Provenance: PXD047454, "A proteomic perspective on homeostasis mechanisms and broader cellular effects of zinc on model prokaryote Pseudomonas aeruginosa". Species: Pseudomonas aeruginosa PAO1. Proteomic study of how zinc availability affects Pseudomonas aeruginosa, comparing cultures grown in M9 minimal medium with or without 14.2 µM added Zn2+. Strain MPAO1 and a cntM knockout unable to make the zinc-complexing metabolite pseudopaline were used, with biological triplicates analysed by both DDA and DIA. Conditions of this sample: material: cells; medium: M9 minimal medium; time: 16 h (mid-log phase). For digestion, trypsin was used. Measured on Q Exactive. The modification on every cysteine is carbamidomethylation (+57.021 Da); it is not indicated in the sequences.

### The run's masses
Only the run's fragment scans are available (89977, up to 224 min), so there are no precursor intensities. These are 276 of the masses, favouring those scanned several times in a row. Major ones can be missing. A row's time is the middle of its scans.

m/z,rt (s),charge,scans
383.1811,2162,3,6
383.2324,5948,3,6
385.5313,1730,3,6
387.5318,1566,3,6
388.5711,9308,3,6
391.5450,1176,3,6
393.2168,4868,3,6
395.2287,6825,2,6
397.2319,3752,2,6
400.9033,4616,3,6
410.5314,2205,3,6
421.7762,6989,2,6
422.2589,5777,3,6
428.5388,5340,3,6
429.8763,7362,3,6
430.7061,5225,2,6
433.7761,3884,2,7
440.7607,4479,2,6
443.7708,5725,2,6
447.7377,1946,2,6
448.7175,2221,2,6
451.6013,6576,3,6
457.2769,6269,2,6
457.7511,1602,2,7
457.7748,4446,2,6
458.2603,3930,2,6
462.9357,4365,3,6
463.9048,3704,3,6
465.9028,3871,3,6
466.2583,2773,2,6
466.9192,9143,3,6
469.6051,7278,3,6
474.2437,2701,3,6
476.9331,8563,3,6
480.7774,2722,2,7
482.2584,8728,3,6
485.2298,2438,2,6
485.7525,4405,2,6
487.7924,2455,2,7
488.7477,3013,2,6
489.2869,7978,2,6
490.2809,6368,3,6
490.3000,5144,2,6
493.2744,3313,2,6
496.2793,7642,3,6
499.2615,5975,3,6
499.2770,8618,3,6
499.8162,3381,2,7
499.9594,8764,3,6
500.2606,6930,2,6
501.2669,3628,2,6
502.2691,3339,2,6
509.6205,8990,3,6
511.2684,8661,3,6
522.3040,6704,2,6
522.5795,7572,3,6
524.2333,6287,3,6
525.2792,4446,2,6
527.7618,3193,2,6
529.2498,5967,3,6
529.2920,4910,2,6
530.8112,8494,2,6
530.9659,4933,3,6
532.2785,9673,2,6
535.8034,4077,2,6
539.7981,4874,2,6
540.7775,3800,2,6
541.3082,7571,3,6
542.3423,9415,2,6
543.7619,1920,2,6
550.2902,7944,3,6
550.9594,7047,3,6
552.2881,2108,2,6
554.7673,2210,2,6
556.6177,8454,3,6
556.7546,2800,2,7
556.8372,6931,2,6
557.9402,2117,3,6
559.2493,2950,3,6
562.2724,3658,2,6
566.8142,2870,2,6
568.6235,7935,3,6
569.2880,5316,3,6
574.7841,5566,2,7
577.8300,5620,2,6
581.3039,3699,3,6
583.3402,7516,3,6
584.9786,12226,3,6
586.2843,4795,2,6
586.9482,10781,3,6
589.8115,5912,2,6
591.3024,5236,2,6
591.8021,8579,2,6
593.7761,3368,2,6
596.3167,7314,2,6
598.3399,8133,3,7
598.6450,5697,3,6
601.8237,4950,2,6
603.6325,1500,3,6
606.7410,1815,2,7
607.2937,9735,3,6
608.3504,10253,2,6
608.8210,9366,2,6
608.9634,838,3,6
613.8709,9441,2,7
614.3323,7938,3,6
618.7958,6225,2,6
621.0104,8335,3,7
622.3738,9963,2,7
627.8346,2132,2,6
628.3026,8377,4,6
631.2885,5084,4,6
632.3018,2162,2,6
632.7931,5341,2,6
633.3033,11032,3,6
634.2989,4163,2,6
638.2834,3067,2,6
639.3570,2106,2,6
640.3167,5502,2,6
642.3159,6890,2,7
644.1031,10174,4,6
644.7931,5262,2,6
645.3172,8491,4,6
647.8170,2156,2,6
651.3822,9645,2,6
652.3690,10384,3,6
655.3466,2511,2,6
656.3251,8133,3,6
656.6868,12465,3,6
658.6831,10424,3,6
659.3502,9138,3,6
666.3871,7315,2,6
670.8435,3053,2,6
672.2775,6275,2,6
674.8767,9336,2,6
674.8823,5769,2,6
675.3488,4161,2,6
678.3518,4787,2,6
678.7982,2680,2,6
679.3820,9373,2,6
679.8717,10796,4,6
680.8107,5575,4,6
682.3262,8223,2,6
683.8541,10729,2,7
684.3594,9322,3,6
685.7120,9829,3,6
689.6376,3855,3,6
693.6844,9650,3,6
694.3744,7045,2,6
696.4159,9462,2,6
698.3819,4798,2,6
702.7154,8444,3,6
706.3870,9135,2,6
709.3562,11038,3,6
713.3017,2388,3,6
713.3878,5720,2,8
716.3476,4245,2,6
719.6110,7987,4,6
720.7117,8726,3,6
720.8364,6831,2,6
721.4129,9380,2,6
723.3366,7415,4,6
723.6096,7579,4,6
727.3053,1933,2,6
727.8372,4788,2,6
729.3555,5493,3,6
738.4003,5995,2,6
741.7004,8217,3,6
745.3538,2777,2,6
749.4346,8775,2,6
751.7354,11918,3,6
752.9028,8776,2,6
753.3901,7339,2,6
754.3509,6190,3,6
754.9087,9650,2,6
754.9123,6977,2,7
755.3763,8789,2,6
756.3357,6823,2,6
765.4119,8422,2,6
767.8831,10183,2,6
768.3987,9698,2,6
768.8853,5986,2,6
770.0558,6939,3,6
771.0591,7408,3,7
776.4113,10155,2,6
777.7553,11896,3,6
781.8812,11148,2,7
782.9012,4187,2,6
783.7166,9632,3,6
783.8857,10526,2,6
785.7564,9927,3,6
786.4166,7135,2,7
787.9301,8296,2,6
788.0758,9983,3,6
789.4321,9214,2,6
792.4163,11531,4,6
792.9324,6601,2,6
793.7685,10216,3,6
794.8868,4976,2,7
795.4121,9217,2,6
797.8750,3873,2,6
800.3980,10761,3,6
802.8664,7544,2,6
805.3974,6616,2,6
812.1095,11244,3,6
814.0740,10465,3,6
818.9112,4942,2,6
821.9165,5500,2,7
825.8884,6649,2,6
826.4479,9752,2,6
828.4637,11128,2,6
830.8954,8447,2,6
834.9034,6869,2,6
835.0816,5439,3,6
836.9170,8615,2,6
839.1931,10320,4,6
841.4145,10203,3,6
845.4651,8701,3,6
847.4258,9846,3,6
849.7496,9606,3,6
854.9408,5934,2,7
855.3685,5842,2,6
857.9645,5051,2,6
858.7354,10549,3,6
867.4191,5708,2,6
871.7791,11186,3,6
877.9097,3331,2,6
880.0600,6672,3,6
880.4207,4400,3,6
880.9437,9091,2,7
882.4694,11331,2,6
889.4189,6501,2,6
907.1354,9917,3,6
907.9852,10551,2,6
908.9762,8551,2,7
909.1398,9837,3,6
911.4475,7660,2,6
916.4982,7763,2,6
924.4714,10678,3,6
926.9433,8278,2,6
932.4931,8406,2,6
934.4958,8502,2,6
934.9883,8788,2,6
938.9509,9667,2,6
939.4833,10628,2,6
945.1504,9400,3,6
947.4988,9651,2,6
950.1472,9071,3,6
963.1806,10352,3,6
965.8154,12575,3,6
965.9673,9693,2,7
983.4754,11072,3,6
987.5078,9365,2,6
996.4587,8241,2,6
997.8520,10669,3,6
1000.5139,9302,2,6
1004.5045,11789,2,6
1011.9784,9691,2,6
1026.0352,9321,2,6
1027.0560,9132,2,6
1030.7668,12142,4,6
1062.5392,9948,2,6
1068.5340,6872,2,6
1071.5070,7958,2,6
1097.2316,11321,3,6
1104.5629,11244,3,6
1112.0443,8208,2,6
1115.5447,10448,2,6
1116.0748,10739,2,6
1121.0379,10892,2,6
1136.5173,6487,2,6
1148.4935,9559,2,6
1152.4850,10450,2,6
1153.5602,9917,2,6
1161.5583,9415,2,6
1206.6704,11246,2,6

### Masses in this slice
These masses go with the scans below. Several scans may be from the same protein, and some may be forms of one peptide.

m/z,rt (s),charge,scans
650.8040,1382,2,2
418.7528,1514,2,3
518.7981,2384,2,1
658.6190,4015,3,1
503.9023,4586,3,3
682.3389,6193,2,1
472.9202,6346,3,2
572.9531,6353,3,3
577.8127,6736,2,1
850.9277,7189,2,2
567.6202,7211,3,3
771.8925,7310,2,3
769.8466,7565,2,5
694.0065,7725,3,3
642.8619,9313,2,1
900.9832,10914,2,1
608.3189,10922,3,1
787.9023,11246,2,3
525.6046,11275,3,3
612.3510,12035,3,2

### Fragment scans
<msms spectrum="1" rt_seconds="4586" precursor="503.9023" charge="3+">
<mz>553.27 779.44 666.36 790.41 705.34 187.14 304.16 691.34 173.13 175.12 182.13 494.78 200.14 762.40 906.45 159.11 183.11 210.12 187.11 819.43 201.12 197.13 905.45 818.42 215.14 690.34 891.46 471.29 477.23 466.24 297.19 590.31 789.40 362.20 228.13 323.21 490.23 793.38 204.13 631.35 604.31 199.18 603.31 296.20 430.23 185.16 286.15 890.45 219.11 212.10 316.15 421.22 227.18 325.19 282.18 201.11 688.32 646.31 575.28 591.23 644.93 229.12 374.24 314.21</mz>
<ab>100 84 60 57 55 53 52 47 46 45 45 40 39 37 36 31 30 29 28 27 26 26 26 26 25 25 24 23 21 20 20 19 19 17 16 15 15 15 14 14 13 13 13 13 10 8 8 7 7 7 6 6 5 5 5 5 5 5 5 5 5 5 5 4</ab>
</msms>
Best match: no peptide assigned
Part of the spectrum fits: VSIDLDGTGK [z=2] - b(2) 187.11, y(2) 204.13, y(4) 362.20, y(5) 477.23, y(6) 590.31, y(7) 705.34, y(8) 818.42

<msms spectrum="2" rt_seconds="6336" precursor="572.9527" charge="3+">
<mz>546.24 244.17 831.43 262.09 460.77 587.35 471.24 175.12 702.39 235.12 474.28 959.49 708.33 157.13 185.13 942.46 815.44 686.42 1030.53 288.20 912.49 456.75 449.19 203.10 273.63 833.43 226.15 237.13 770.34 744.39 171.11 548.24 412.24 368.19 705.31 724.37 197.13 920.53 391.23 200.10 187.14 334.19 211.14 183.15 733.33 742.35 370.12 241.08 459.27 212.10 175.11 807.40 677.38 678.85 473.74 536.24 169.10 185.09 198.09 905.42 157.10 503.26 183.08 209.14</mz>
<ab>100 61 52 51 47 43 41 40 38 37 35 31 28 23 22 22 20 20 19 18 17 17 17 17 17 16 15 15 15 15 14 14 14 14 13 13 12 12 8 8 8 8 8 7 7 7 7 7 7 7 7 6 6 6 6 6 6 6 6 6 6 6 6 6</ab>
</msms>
Best match: GGM(ox)VAYSDPHVPVFPK
Posterior probability: 0.99
Next best: nothing close
Marked peaks:
198.09 → b(3)-CH4SO
226.15 → y(2)-H2O
244.17 → y(2)
262.09 → b(3)
334.19 → internal PHV
368.19 → b(5)-CH4SO
391.23 → y(3)
412.24 → y(7)++
460.77 → y(8)++
587.35 → y(5)
678.85 → y(12)++
686.42 → y(6)
920.53 → y(8)

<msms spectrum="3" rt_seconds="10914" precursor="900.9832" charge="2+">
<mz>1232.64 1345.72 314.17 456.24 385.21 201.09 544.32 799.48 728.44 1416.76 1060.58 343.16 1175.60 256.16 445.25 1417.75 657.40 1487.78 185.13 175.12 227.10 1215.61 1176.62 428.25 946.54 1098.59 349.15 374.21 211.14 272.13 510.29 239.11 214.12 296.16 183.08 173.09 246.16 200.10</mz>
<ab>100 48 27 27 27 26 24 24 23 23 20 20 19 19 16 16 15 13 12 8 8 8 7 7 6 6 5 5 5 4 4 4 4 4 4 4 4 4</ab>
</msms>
Best match: AEIAALGDNFAAIVAQAR
Posterior probability: 0.99
Next best: nothing close
Marked peaks:
173.09 → a(2)
175.12 → y(1)
183.08 → b(2)-H2O
185.13 → internal IA
200.10 → internal AQ
201.09 → b(2)
246.16 → y(2)
256.16 → internal IAA
296.16 → b(3)-H2O
314.17 → b(3)
374.21 → y(3)
385.21 → b(4)
428.25 → a(5)
445.25 → y(4)
456.24 → b(5)
544.32 → y(5)
657.40 → y(6)
728.44 → y(7)
799.48 → y(8)
946.54 → y(9)
1060.58 → y(10)
1175.60 → y(11)
1215.61 → y(12)-NH3
1232.64 → y(12)
1345.72 → y(13)
1416.76 → y(14)
1487.78 → y(15)

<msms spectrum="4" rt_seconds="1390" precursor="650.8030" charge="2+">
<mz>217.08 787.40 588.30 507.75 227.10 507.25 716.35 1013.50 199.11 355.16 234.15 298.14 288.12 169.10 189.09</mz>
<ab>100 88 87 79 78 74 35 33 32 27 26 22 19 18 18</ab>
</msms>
Best match: SEAPEAGAPAADSK
Posterior probability: 0.90
Next best: nothing close
Marked peaks:
169.10 → internal AP
189.09 → a(2)
199.11 → internal PE-CO
217.08 → b(2)
227.10 → internal PE
234.15 → y(2)
288.12 → b(3)
298.14 → internal EAP
355.16 → internal PEAG
507.25 → y(11)++
507.75 → y(11)++ iso1
588.30 → y(6)
716.35 → y(8)
787.40 → y(9)
1013.50 → y(11)

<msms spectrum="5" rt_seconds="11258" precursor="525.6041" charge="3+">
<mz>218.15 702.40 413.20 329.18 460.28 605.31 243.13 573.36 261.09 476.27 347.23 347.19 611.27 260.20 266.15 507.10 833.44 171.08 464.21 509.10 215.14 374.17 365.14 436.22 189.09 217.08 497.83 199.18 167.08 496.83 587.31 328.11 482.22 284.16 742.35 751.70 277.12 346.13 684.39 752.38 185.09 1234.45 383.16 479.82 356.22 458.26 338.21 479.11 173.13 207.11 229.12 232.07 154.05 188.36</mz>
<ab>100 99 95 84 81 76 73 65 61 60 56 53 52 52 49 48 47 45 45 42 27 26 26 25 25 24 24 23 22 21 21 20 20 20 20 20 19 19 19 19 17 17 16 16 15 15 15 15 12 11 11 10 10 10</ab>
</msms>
Best match: ESPSVEIMELIEAK
Posterior probability: 0.99
Next best: nothing close
Marked peaks:
189.09 → a(2)
217.08 → b(2)
218.15 → y(2)
266.15 → internal PSV-H2O
284.16 → internal PSV
329.18 → y(3)-H2O
338.21 → internal ELI-H2O
347.19 → y(3)
356.22 → internal ELI
374.17 → internal EIM
383.16 → b(4)-H2O
413.20 → internal PSVE
460.28 → y(4)
482.22 → b(5)-H2O
573.36 → y(5)
611.27 → b(6)-H2O
684.39 → y(6)-H2O
702.40 → y(6)
742.35 → b(7)
833.44 → y(7)

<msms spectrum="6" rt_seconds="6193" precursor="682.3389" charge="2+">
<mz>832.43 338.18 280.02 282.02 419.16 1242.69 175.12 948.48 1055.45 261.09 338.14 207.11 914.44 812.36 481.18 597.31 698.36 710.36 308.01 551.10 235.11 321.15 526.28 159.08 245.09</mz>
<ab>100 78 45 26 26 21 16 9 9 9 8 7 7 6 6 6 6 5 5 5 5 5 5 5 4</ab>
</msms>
Best match: TGMEIPVGSGPYR
Posterior probability: 0.90
Next best: nothing close
Marked peaks:
159.08 → b(2)
175.12 → y(1)
261.09 → internal ME
321.15 → y(2)-NH3
338.18 → y(2)
419.16 → b(4)
832.43 → y(8)
Likely also present: YATNSETAGFFR [z=2] - b(2) 235.11, y(4) 526.28, y(5) 597.31, y(6) 698.36, y(8) 914.44

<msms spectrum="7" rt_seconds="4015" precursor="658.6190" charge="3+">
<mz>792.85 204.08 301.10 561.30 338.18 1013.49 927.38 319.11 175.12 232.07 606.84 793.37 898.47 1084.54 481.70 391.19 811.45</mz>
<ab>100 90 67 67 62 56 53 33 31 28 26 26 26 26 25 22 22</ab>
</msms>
Best match: CASAPDCQADSHLGLSER
Posterior probability: 0.99
Next best: nothing close
Marked peaks:
175.12 → y(1)
204.08 → a(2)
232.07 → b(2)
301.10 → b(3)-H2O
319.11 → b(3)
338.18 → internal SHL
391.19 → y(3)
561.30 → y(5)
792.85 → y(14)++
811.45 → y(7)
898.47 → y(8)
1013.49 → y(9)
1084.54 → y(10)

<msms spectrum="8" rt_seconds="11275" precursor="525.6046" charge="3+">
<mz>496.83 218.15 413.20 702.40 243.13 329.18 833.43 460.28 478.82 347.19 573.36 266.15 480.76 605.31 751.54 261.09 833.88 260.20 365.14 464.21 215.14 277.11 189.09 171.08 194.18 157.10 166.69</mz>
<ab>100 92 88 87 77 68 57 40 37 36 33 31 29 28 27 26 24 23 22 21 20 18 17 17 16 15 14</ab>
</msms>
The same precursor as scan 5 and at about the same time. Recurring here: that scan's y(2), y(3), y(4), y(5) and y(6).
Best match: ESPSVEIMELIEAK
Posterior probability: 0.90
Next best: nothing close
Marked peaks:
189.09 → a(2)
215.14 → internal EI-CO
218.15 → y(2)
243.13 → internal EI
261.09 → internal ME
329.18 → y(3)-H2O
347.19 → y(3)
413.20 → internal PSVE
460.28 → y(4)
573.36 → y(5)
702.40 → y(6)

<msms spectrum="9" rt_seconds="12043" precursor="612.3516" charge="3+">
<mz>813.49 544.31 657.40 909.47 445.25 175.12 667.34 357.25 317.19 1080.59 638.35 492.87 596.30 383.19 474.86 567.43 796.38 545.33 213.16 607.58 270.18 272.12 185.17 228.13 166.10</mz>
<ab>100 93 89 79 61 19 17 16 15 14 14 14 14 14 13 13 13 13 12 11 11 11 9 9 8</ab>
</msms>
Best match: LPGLDAAAAEIGVLVQAAR
Posterior probability: 0.90
Next best: nothing close
Marked peaks:
175.12 → y(1)
185.17 → internal VL-CO
213.16 → internal VL
228.13 → internal VQ
270.18 → internal IGV
272.12 → internal AAE
317.19 → y(3)
383.19 → internal PGLD
445.25 → y(4)
544.31 → y(5)
638.35 → b(7)
657.40 → y(6)
813.49 → y(8)
909.47 → b(10)

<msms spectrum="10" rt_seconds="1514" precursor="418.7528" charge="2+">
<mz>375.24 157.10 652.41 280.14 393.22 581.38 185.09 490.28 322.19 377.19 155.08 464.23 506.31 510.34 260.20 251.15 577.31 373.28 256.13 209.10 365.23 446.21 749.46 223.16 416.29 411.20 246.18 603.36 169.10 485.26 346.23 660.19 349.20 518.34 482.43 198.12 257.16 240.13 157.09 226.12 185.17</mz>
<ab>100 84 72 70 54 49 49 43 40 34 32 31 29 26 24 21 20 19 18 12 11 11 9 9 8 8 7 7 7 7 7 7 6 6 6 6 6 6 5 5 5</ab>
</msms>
Best match: SPAAHIIK
Posterior probability: 0.99
Next best: nothing close
Marked peaks:
157.10 → a(2)
169.10 → internal PA
185.09 → b(2)
209.10 → internal AH
223.16 → internal HI-CO
240.13 → internal PAA
251.15 → internal HI
256.13 → b(3)
260.20 → y(2)
280.14 → internal AAH
322.19 → internal AHI
373.28 → y(3)
375.24 → y(7)++
377.19 → internal PAAH
393.22 → internal AAHI
446.21 → b(5)-H2O
464.23 → b(5)
490.28 → internal PAAHI
510.34 → y(4)
577.31 → b(6)
581.38 → y(5)
603.36 → internal PAAHII
652.41 → y(6)
749.46 → y(7)

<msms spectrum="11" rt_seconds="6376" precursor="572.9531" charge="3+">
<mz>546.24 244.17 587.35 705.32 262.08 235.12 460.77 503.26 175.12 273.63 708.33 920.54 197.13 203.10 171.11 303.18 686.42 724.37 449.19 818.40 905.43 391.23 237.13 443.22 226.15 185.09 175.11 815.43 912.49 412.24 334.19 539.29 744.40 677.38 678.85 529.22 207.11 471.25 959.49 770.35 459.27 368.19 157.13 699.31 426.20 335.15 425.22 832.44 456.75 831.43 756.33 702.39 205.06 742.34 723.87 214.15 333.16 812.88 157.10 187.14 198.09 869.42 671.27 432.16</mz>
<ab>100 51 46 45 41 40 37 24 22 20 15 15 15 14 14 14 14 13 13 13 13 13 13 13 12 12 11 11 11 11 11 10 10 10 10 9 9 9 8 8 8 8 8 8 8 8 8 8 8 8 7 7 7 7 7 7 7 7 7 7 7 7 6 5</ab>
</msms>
The same precursor as scan 2. Recurring here: scan 2's b(3), y(2), y(3), y(5), y(6), y(7)++, y(8)++ and y(12)++.
Best match: GGM(ox)VAYSDPHVPVFPK
Posterior probability: 0.99
Next best: nothing close
Marked peaks:
198.09 → b(3)-CH4SO
226.15 → y(2)-H2O
244.17 → y(2)
262.08 → b(3)
334.19 → internal PHV
368.19 → b(5)-CH4SO
391.23 → y(3)
412.24 → y(7)++
460.77 → y(8)++
587.35 → y(5)
677.38 → internal PHVPVF
678.85 → y(12)++
686.42 → y(6)

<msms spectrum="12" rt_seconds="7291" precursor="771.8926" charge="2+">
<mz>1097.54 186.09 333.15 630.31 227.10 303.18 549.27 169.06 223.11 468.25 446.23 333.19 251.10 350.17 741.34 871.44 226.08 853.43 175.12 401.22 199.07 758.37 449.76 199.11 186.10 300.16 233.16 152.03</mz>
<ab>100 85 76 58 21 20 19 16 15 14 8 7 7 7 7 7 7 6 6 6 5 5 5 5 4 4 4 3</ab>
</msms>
Best match: GQFLPELQPEAGEK
Posterior probability: 0.90
Next best: nothing close
Marked peaks:
169.06 → b(2)-NH3
186.09 → b(2)
199.11 → internal PE-CO
227.10 → internal PE
333.15 → b(3)
468.25 → internal PELQ
549.27 → y(10)++
630.31 → y(6)
741.34 → y(7)-NH3
758.37 → y(7)
853.43 → y(8)-H2O
1097.54 → y(10)

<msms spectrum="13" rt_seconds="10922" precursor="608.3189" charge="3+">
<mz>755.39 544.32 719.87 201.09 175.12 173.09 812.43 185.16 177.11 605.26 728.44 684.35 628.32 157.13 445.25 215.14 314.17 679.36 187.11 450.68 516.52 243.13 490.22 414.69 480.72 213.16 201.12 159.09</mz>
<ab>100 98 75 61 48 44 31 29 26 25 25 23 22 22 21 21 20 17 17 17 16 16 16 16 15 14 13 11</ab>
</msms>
Best match: AEIAALGDNFAAIVAQAR, carrying a sodium ion in place of a proton (+21.982 Da) at an undetermined site
Posterior probability: 0.40
Next best: something unlisted 0.60
Marked peaks:
173.09 → a(2)
175.12 → y(1)
185.16 → internal IV-CO
201.09 → b(2)
213.16 → internal IV
215.14 → internal EI-CO
243.13 → internal EI
314.17 → b(3)
445.25 → y(4)
544.32 → y(5)
684.35 → y(13)++
719.87 → y(14)++
728.44 → y(7)
755.39 → y(15)++

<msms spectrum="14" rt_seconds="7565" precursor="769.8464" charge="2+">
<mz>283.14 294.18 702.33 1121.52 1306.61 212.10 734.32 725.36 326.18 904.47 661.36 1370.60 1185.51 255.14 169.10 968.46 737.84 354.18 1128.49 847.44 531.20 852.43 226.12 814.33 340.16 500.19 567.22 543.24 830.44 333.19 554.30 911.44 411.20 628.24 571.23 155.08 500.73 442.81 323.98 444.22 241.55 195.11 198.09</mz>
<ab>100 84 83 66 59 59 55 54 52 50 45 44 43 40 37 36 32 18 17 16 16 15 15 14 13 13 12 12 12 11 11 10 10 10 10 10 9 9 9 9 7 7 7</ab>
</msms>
Best match: no reliable match

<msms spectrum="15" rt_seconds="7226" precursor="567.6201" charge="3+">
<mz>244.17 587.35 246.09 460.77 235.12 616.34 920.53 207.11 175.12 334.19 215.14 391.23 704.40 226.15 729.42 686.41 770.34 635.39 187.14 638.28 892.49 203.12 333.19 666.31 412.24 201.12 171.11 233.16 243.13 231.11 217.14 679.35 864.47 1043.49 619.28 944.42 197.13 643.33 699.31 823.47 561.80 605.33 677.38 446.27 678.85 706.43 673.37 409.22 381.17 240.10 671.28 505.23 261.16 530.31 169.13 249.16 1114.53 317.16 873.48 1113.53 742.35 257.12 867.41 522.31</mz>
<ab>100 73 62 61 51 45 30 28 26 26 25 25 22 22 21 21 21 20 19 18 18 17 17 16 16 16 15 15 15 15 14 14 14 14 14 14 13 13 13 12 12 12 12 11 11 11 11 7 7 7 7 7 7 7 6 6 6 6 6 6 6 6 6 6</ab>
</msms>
Relative to scan 2, this peptide measures about 16.00 Da lighter. The peaks in common include that scan's y(2), y(3), y(5), y(7)++, y(8), y(8)++ and y(12)++. Moved by the same mass: scan 2's b(3) to 246.09.
Best match: GGMVAYSDPHVPVFPK
Posterior probability: 0.99
Next best: nothing close
Marked peaks:
226.15 → y(2)-H2O
244.17 → y(2)
246.09 → b(3)
334.19 → internal PHV
391.23 → y(3)
412.24 → y(7)++
460.77 → y(8)++
530.31 → internal PHVPV
561.80 → y(10)++
587.35 → y(5)
643.33 → y(11)++
677.38 → internal PHVPVF
678.85 → y(12)++
679.35 → y(12)++ iso1
823.47 → y(7)
920.53 → y(8)
Likely also present: HGWWVVAQQQVTSHNGDASR [z=4] - y(1) 175.12, y(3) 333.19, b(3) 381.17, y(5) 505.23, y(6) 619.28, b(5) 666.31, y(9) 944.42, y(10) 1043.49

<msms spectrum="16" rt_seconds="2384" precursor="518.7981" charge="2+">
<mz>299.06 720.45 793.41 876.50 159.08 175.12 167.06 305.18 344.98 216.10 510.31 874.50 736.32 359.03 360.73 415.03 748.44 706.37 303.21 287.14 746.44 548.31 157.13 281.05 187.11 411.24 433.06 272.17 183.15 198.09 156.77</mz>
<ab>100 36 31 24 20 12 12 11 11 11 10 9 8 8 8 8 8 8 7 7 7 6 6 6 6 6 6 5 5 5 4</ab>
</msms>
Best match: ASGTPIVHVR
Posterior probability: 0.99
Next best: nothing close
Marked peaks:
159.08 → b(2)
175.12 → y(1)
198.09 → b(3)-H2O
216.10 → b(3)
360.73 → y(6)++
411.24 → y(3)
510.31 → y(4)
720.45 → y(6)

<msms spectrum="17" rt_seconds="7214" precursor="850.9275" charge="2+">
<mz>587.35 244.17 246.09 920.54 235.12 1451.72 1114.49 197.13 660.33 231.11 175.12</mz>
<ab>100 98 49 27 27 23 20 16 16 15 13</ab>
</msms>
Same neutral mass as scan 15, in a different charge state and at about the same time. Shared peaks include that scan's b(3), y(2), y(5) and y(8).
Best match: GGMVAYSDPHVPVFPK
Posterior probability: 0.90
Next best: nothing close
Marked peaks:
197.13 → internal VP
231.11 → internal MV
235.12 → internal PH
244.17 → y(2)
246.09 → b(3)
587.35 → y(5)
920.54 → y(8)
1114.49 → b(11)

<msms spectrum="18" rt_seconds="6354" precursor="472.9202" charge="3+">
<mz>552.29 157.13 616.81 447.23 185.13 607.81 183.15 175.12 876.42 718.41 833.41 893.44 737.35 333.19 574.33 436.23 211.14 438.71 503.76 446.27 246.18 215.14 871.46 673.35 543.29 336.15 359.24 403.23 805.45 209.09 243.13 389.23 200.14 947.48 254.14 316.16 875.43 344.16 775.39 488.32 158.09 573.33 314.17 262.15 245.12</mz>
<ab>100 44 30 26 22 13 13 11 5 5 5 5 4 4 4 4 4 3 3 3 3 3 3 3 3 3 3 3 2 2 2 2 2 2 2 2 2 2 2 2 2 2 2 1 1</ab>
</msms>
Best match: unidentified

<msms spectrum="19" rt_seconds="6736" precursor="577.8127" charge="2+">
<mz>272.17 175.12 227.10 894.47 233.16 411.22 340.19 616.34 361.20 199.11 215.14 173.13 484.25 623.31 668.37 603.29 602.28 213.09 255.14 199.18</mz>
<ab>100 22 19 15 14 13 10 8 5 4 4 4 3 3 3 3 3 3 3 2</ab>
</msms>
Best match: FLPELAPDPR
Posterior probability: 0.99
Next best: nothing close
Marked peaks:
175.12 → y(1)
199.11 → internal PE-CO
213.09 → internal PD
227.10 → internal PE
233.16 → a(2)
255.14 → y(2)-NH3
272.17 → y(2)
340.19 → internal LPE
411.22 → internal PELA
484.25 → y(4)
668.37 → y(6)
894.47 → y(8)

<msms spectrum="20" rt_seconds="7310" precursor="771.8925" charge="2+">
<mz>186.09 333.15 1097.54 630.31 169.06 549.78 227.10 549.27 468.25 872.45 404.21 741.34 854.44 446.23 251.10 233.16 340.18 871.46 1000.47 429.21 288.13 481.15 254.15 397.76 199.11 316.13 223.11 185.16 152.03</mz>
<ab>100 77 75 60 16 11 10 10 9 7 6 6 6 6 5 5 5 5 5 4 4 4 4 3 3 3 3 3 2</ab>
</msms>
Same precursor as scan 12 and at about the same time. Recurring here: scan 12's b(2), b(3), y(6), y(10) and y(10)++.
Best match: GQFLPELQPEAGEK
Posterior probability: 0.90
Next best: nothing close
Marked peaks:
169.06 → b(2)-NH3
186.09 → b(2)
199.11 → internal PE-CO
227.10 → internal PE
316.13 → b(3)-NH3
333.15 → b(3)
340.18 → internal LPE
404.21 → y(4)
429.21 → b(4)-NH3
446.23 → b(4)
549.27 → y(10)++
630.31 → y(6)
741.34 → y(7)-NH3
871.46 → y(8)
1097.54 → y(10)

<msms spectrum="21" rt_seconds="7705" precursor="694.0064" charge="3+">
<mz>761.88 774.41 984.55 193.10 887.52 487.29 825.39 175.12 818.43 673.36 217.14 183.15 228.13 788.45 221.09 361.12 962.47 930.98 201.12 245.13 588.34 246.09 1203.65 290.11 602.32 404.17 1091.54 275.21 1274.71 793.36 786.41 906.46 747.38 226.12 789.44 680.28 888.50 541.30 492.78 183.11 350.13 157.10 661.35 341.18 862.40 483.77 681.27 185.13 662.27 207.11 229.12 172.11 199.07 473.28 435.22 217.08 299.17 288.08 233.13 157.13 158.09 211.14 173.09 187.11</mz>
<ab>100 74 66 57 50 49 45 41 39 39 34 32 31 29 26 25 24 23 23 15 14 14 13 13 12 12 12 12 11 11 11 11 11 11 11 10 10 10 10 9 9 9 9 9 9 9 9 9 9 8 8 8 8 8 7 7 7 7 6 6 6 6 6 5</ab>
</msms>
Best match: EHHFELSSEPLTAENLAR
Posterior probability: 0.99
Next best: nothing close
Marked peaks:
158.09 → y(1)-NH3
175.12 → y(1)
299.17 → internal NLA
404.17 → b(3)
473.28 → y(4)
483.77 → y(9)-H2O++
492.78 → y(9)++
602.32 → y(5)
662.27 → b(5)-H2O
673.36 → y(6)
680.28 → b(5)
774.41 → y(7)
793.36 → b(6)
862.40 → b(7)-H2O
984.55 → y(9)
Likely also present: GYINMDIASTQVSITPDKK [z=3] - b(2) 221.09, y(2) 275.21, y(4) 487.29, y(5) 588.34, y(7) 788.45, y(8) 887.52, y(11) 1203.65

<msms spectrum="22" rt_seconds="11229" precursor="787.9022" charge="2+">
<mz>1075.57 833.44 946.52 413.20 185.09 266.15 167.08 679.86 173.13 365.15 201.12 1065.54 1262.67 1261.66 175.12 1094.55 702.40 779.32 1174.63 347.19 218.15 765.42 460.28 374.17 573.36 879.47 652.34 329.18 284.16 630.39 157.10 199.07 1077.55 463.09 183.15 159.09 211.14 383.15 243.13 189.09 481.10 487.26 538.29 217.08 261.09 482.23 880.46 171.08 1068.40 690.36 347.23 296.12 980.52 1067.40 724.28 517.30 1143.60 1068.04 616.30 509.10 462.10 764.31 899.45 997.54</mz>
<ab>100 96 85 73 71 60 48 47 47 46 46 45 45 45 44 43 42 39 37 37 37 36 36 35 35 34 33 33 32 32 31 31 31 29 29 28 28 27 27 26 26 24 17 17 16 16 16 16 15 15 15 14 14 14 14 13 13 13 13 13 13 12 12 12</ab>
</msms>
The same neutral mass as scan 5, in a different charge state and at about the same time. Recurring here: that scan's b(2), y(2), y(3), y(4), y(5), y(6) and y(7).
Best match: ESPSVEIMELIEAK
Posterior probability: 0.99
Next best: nothing close
Marked peaks:
189.09 → a(2)
199.07 → b(2)-H2O
201.12 → y(2)-NH3
217.08 → b(2)
218.15 → y(2)
266.15 → internal PSV-H2O
284.16 → internal PSV
296.12 → b(3)-H2O
329.18 → y(3)-H2O
347.19 → y(3)
374.17 → internal EIM
383.15 → b(4)-H2O
413.20 → internal PSVE
460.28 → y(4)
482.23 → b(5)-H2O
573.36 → y(5)
679.86 → y(12)++
702.40 → y(6)
833.44 → y(7)
946.52 → y(8)
1075.57 → y(9)
1174.63 → y(10)
1261.66 → y(11)
1262.67 → y(11) iso1
Likely also present: MKDDEWFDVVNTNLNSLYR [z=3] - y(1) 175.12, y(4) 538.29, y(5) 652.34, y(6) 765.42, y(7) 879.47, y(8) 980.52, y(9) 1094.55

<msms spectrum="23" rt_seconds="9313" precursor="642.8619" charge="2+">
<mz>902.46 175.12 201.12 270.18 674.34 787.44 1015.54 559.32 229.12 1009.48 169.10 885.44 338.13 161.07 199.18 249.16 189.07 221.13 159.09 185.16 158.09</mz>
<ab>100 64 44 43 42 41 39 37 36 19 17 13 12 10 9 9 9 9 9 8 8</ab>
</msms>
Best match: VGLLDIDAEALR
Posterior probability: 0.99
Next best: nothing close
Marked peaks:
158.09 → y(1)-NH3
175.12 → y(1)
201.12 → internal LD-CO
229.12 → internal LD
270.18 → b(3)
559.32 → y(5)
674.34 → y(6)
787.44 → y(7)
885.44 → y(8)-NH3
902.46 → y(8)
1015.54 → y(9)

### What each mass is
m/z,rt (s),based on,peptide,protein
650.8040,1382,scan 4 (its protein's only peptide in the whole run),SEAPEAGAPAADSK,Probable two-component response regulator (Q9I4I0) (rests on one peptide)
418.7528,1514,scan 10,SPAAHIIK,wbpA
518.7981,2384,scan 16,ASGTPIVHVR,Isochorismatase-like domain-containing protein (Q9I348)
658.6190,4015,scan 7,CASAPDCQADSHLGLSER,Lipoate--protein ligase family protein (A0A7M2ZLL7)
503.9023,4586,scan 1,unassigned,-
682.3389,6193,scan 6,TGMEIPVGSGPYR,a variant or close relative of Probable binding protein component of ABC transporter (Q9I257)
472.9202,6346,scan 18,unassigned,-
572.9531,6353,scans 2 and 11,GGM(ox)VAYSDPHVPVFPK,wbpA
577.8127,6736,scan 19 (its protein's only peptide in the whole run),FLPELAPDPR,AAA+ ATPase domain-containing protein (Q9I5L2) (rests on one peptide)
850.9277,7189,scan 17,GGMVAYSDPHVPVFPK,wbpA
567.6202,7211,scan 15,GGMVAYSDPHVPVFPK,wbpA
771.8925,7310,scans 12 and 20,GQFLPELQPEAGEK,Isochorismatase-like domain-containing protein (Q9I348)
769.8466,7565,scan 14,unassigned,-
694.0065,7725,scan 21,EHHFELSSEPLTAENLAR,wbpA
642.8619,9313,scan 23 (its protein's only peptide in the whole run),VGLLDIDAEALR,Probable short-chain dehydrogenase (Q9I216) (rests on one peptide)
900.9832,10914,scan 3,AEIAALGDNFAAIVAQAR,Isochorismatase-like domain-containing protein (Q9I348)
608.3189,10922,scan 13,"AEIAALGDNFAAIVAQAR, carrying a sodium ion in place of a proton (+21.982 Da) at an undetermined site (only a guess)","Isochorismatase-like domain-containing protein (Q9I348), if the peptide is right"
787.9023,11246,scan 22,ESPSVEIMELIEAK,wbpA
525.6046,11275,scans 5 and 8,ESPSVEIMELIEAK,wbpA
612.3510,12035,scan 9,LPGLDAAAAEIGVLVQAAR,Isochorismatase-like domain-containing protein (Q9I348)

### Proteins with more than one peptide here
- Scans 2, 5, 8, 10, 11, 15, 17, 21 and 22: 4 peptides of UDP-N-acetyl-D-glucosamine 6-dehydrogenase (wbpA, G3XD94). These scans cover residues 345-374, 377-394 and 428-435 of its 436 residues.
- Scans 3, 9, 12, 16 and 20: 4 peptides of Isochorismatase-like domain-containing protein (PA1677, Q9I348). These scans cover residues 41-69, 85-98 and 178-195 of its 198 residues. Scan 13 may belong here too.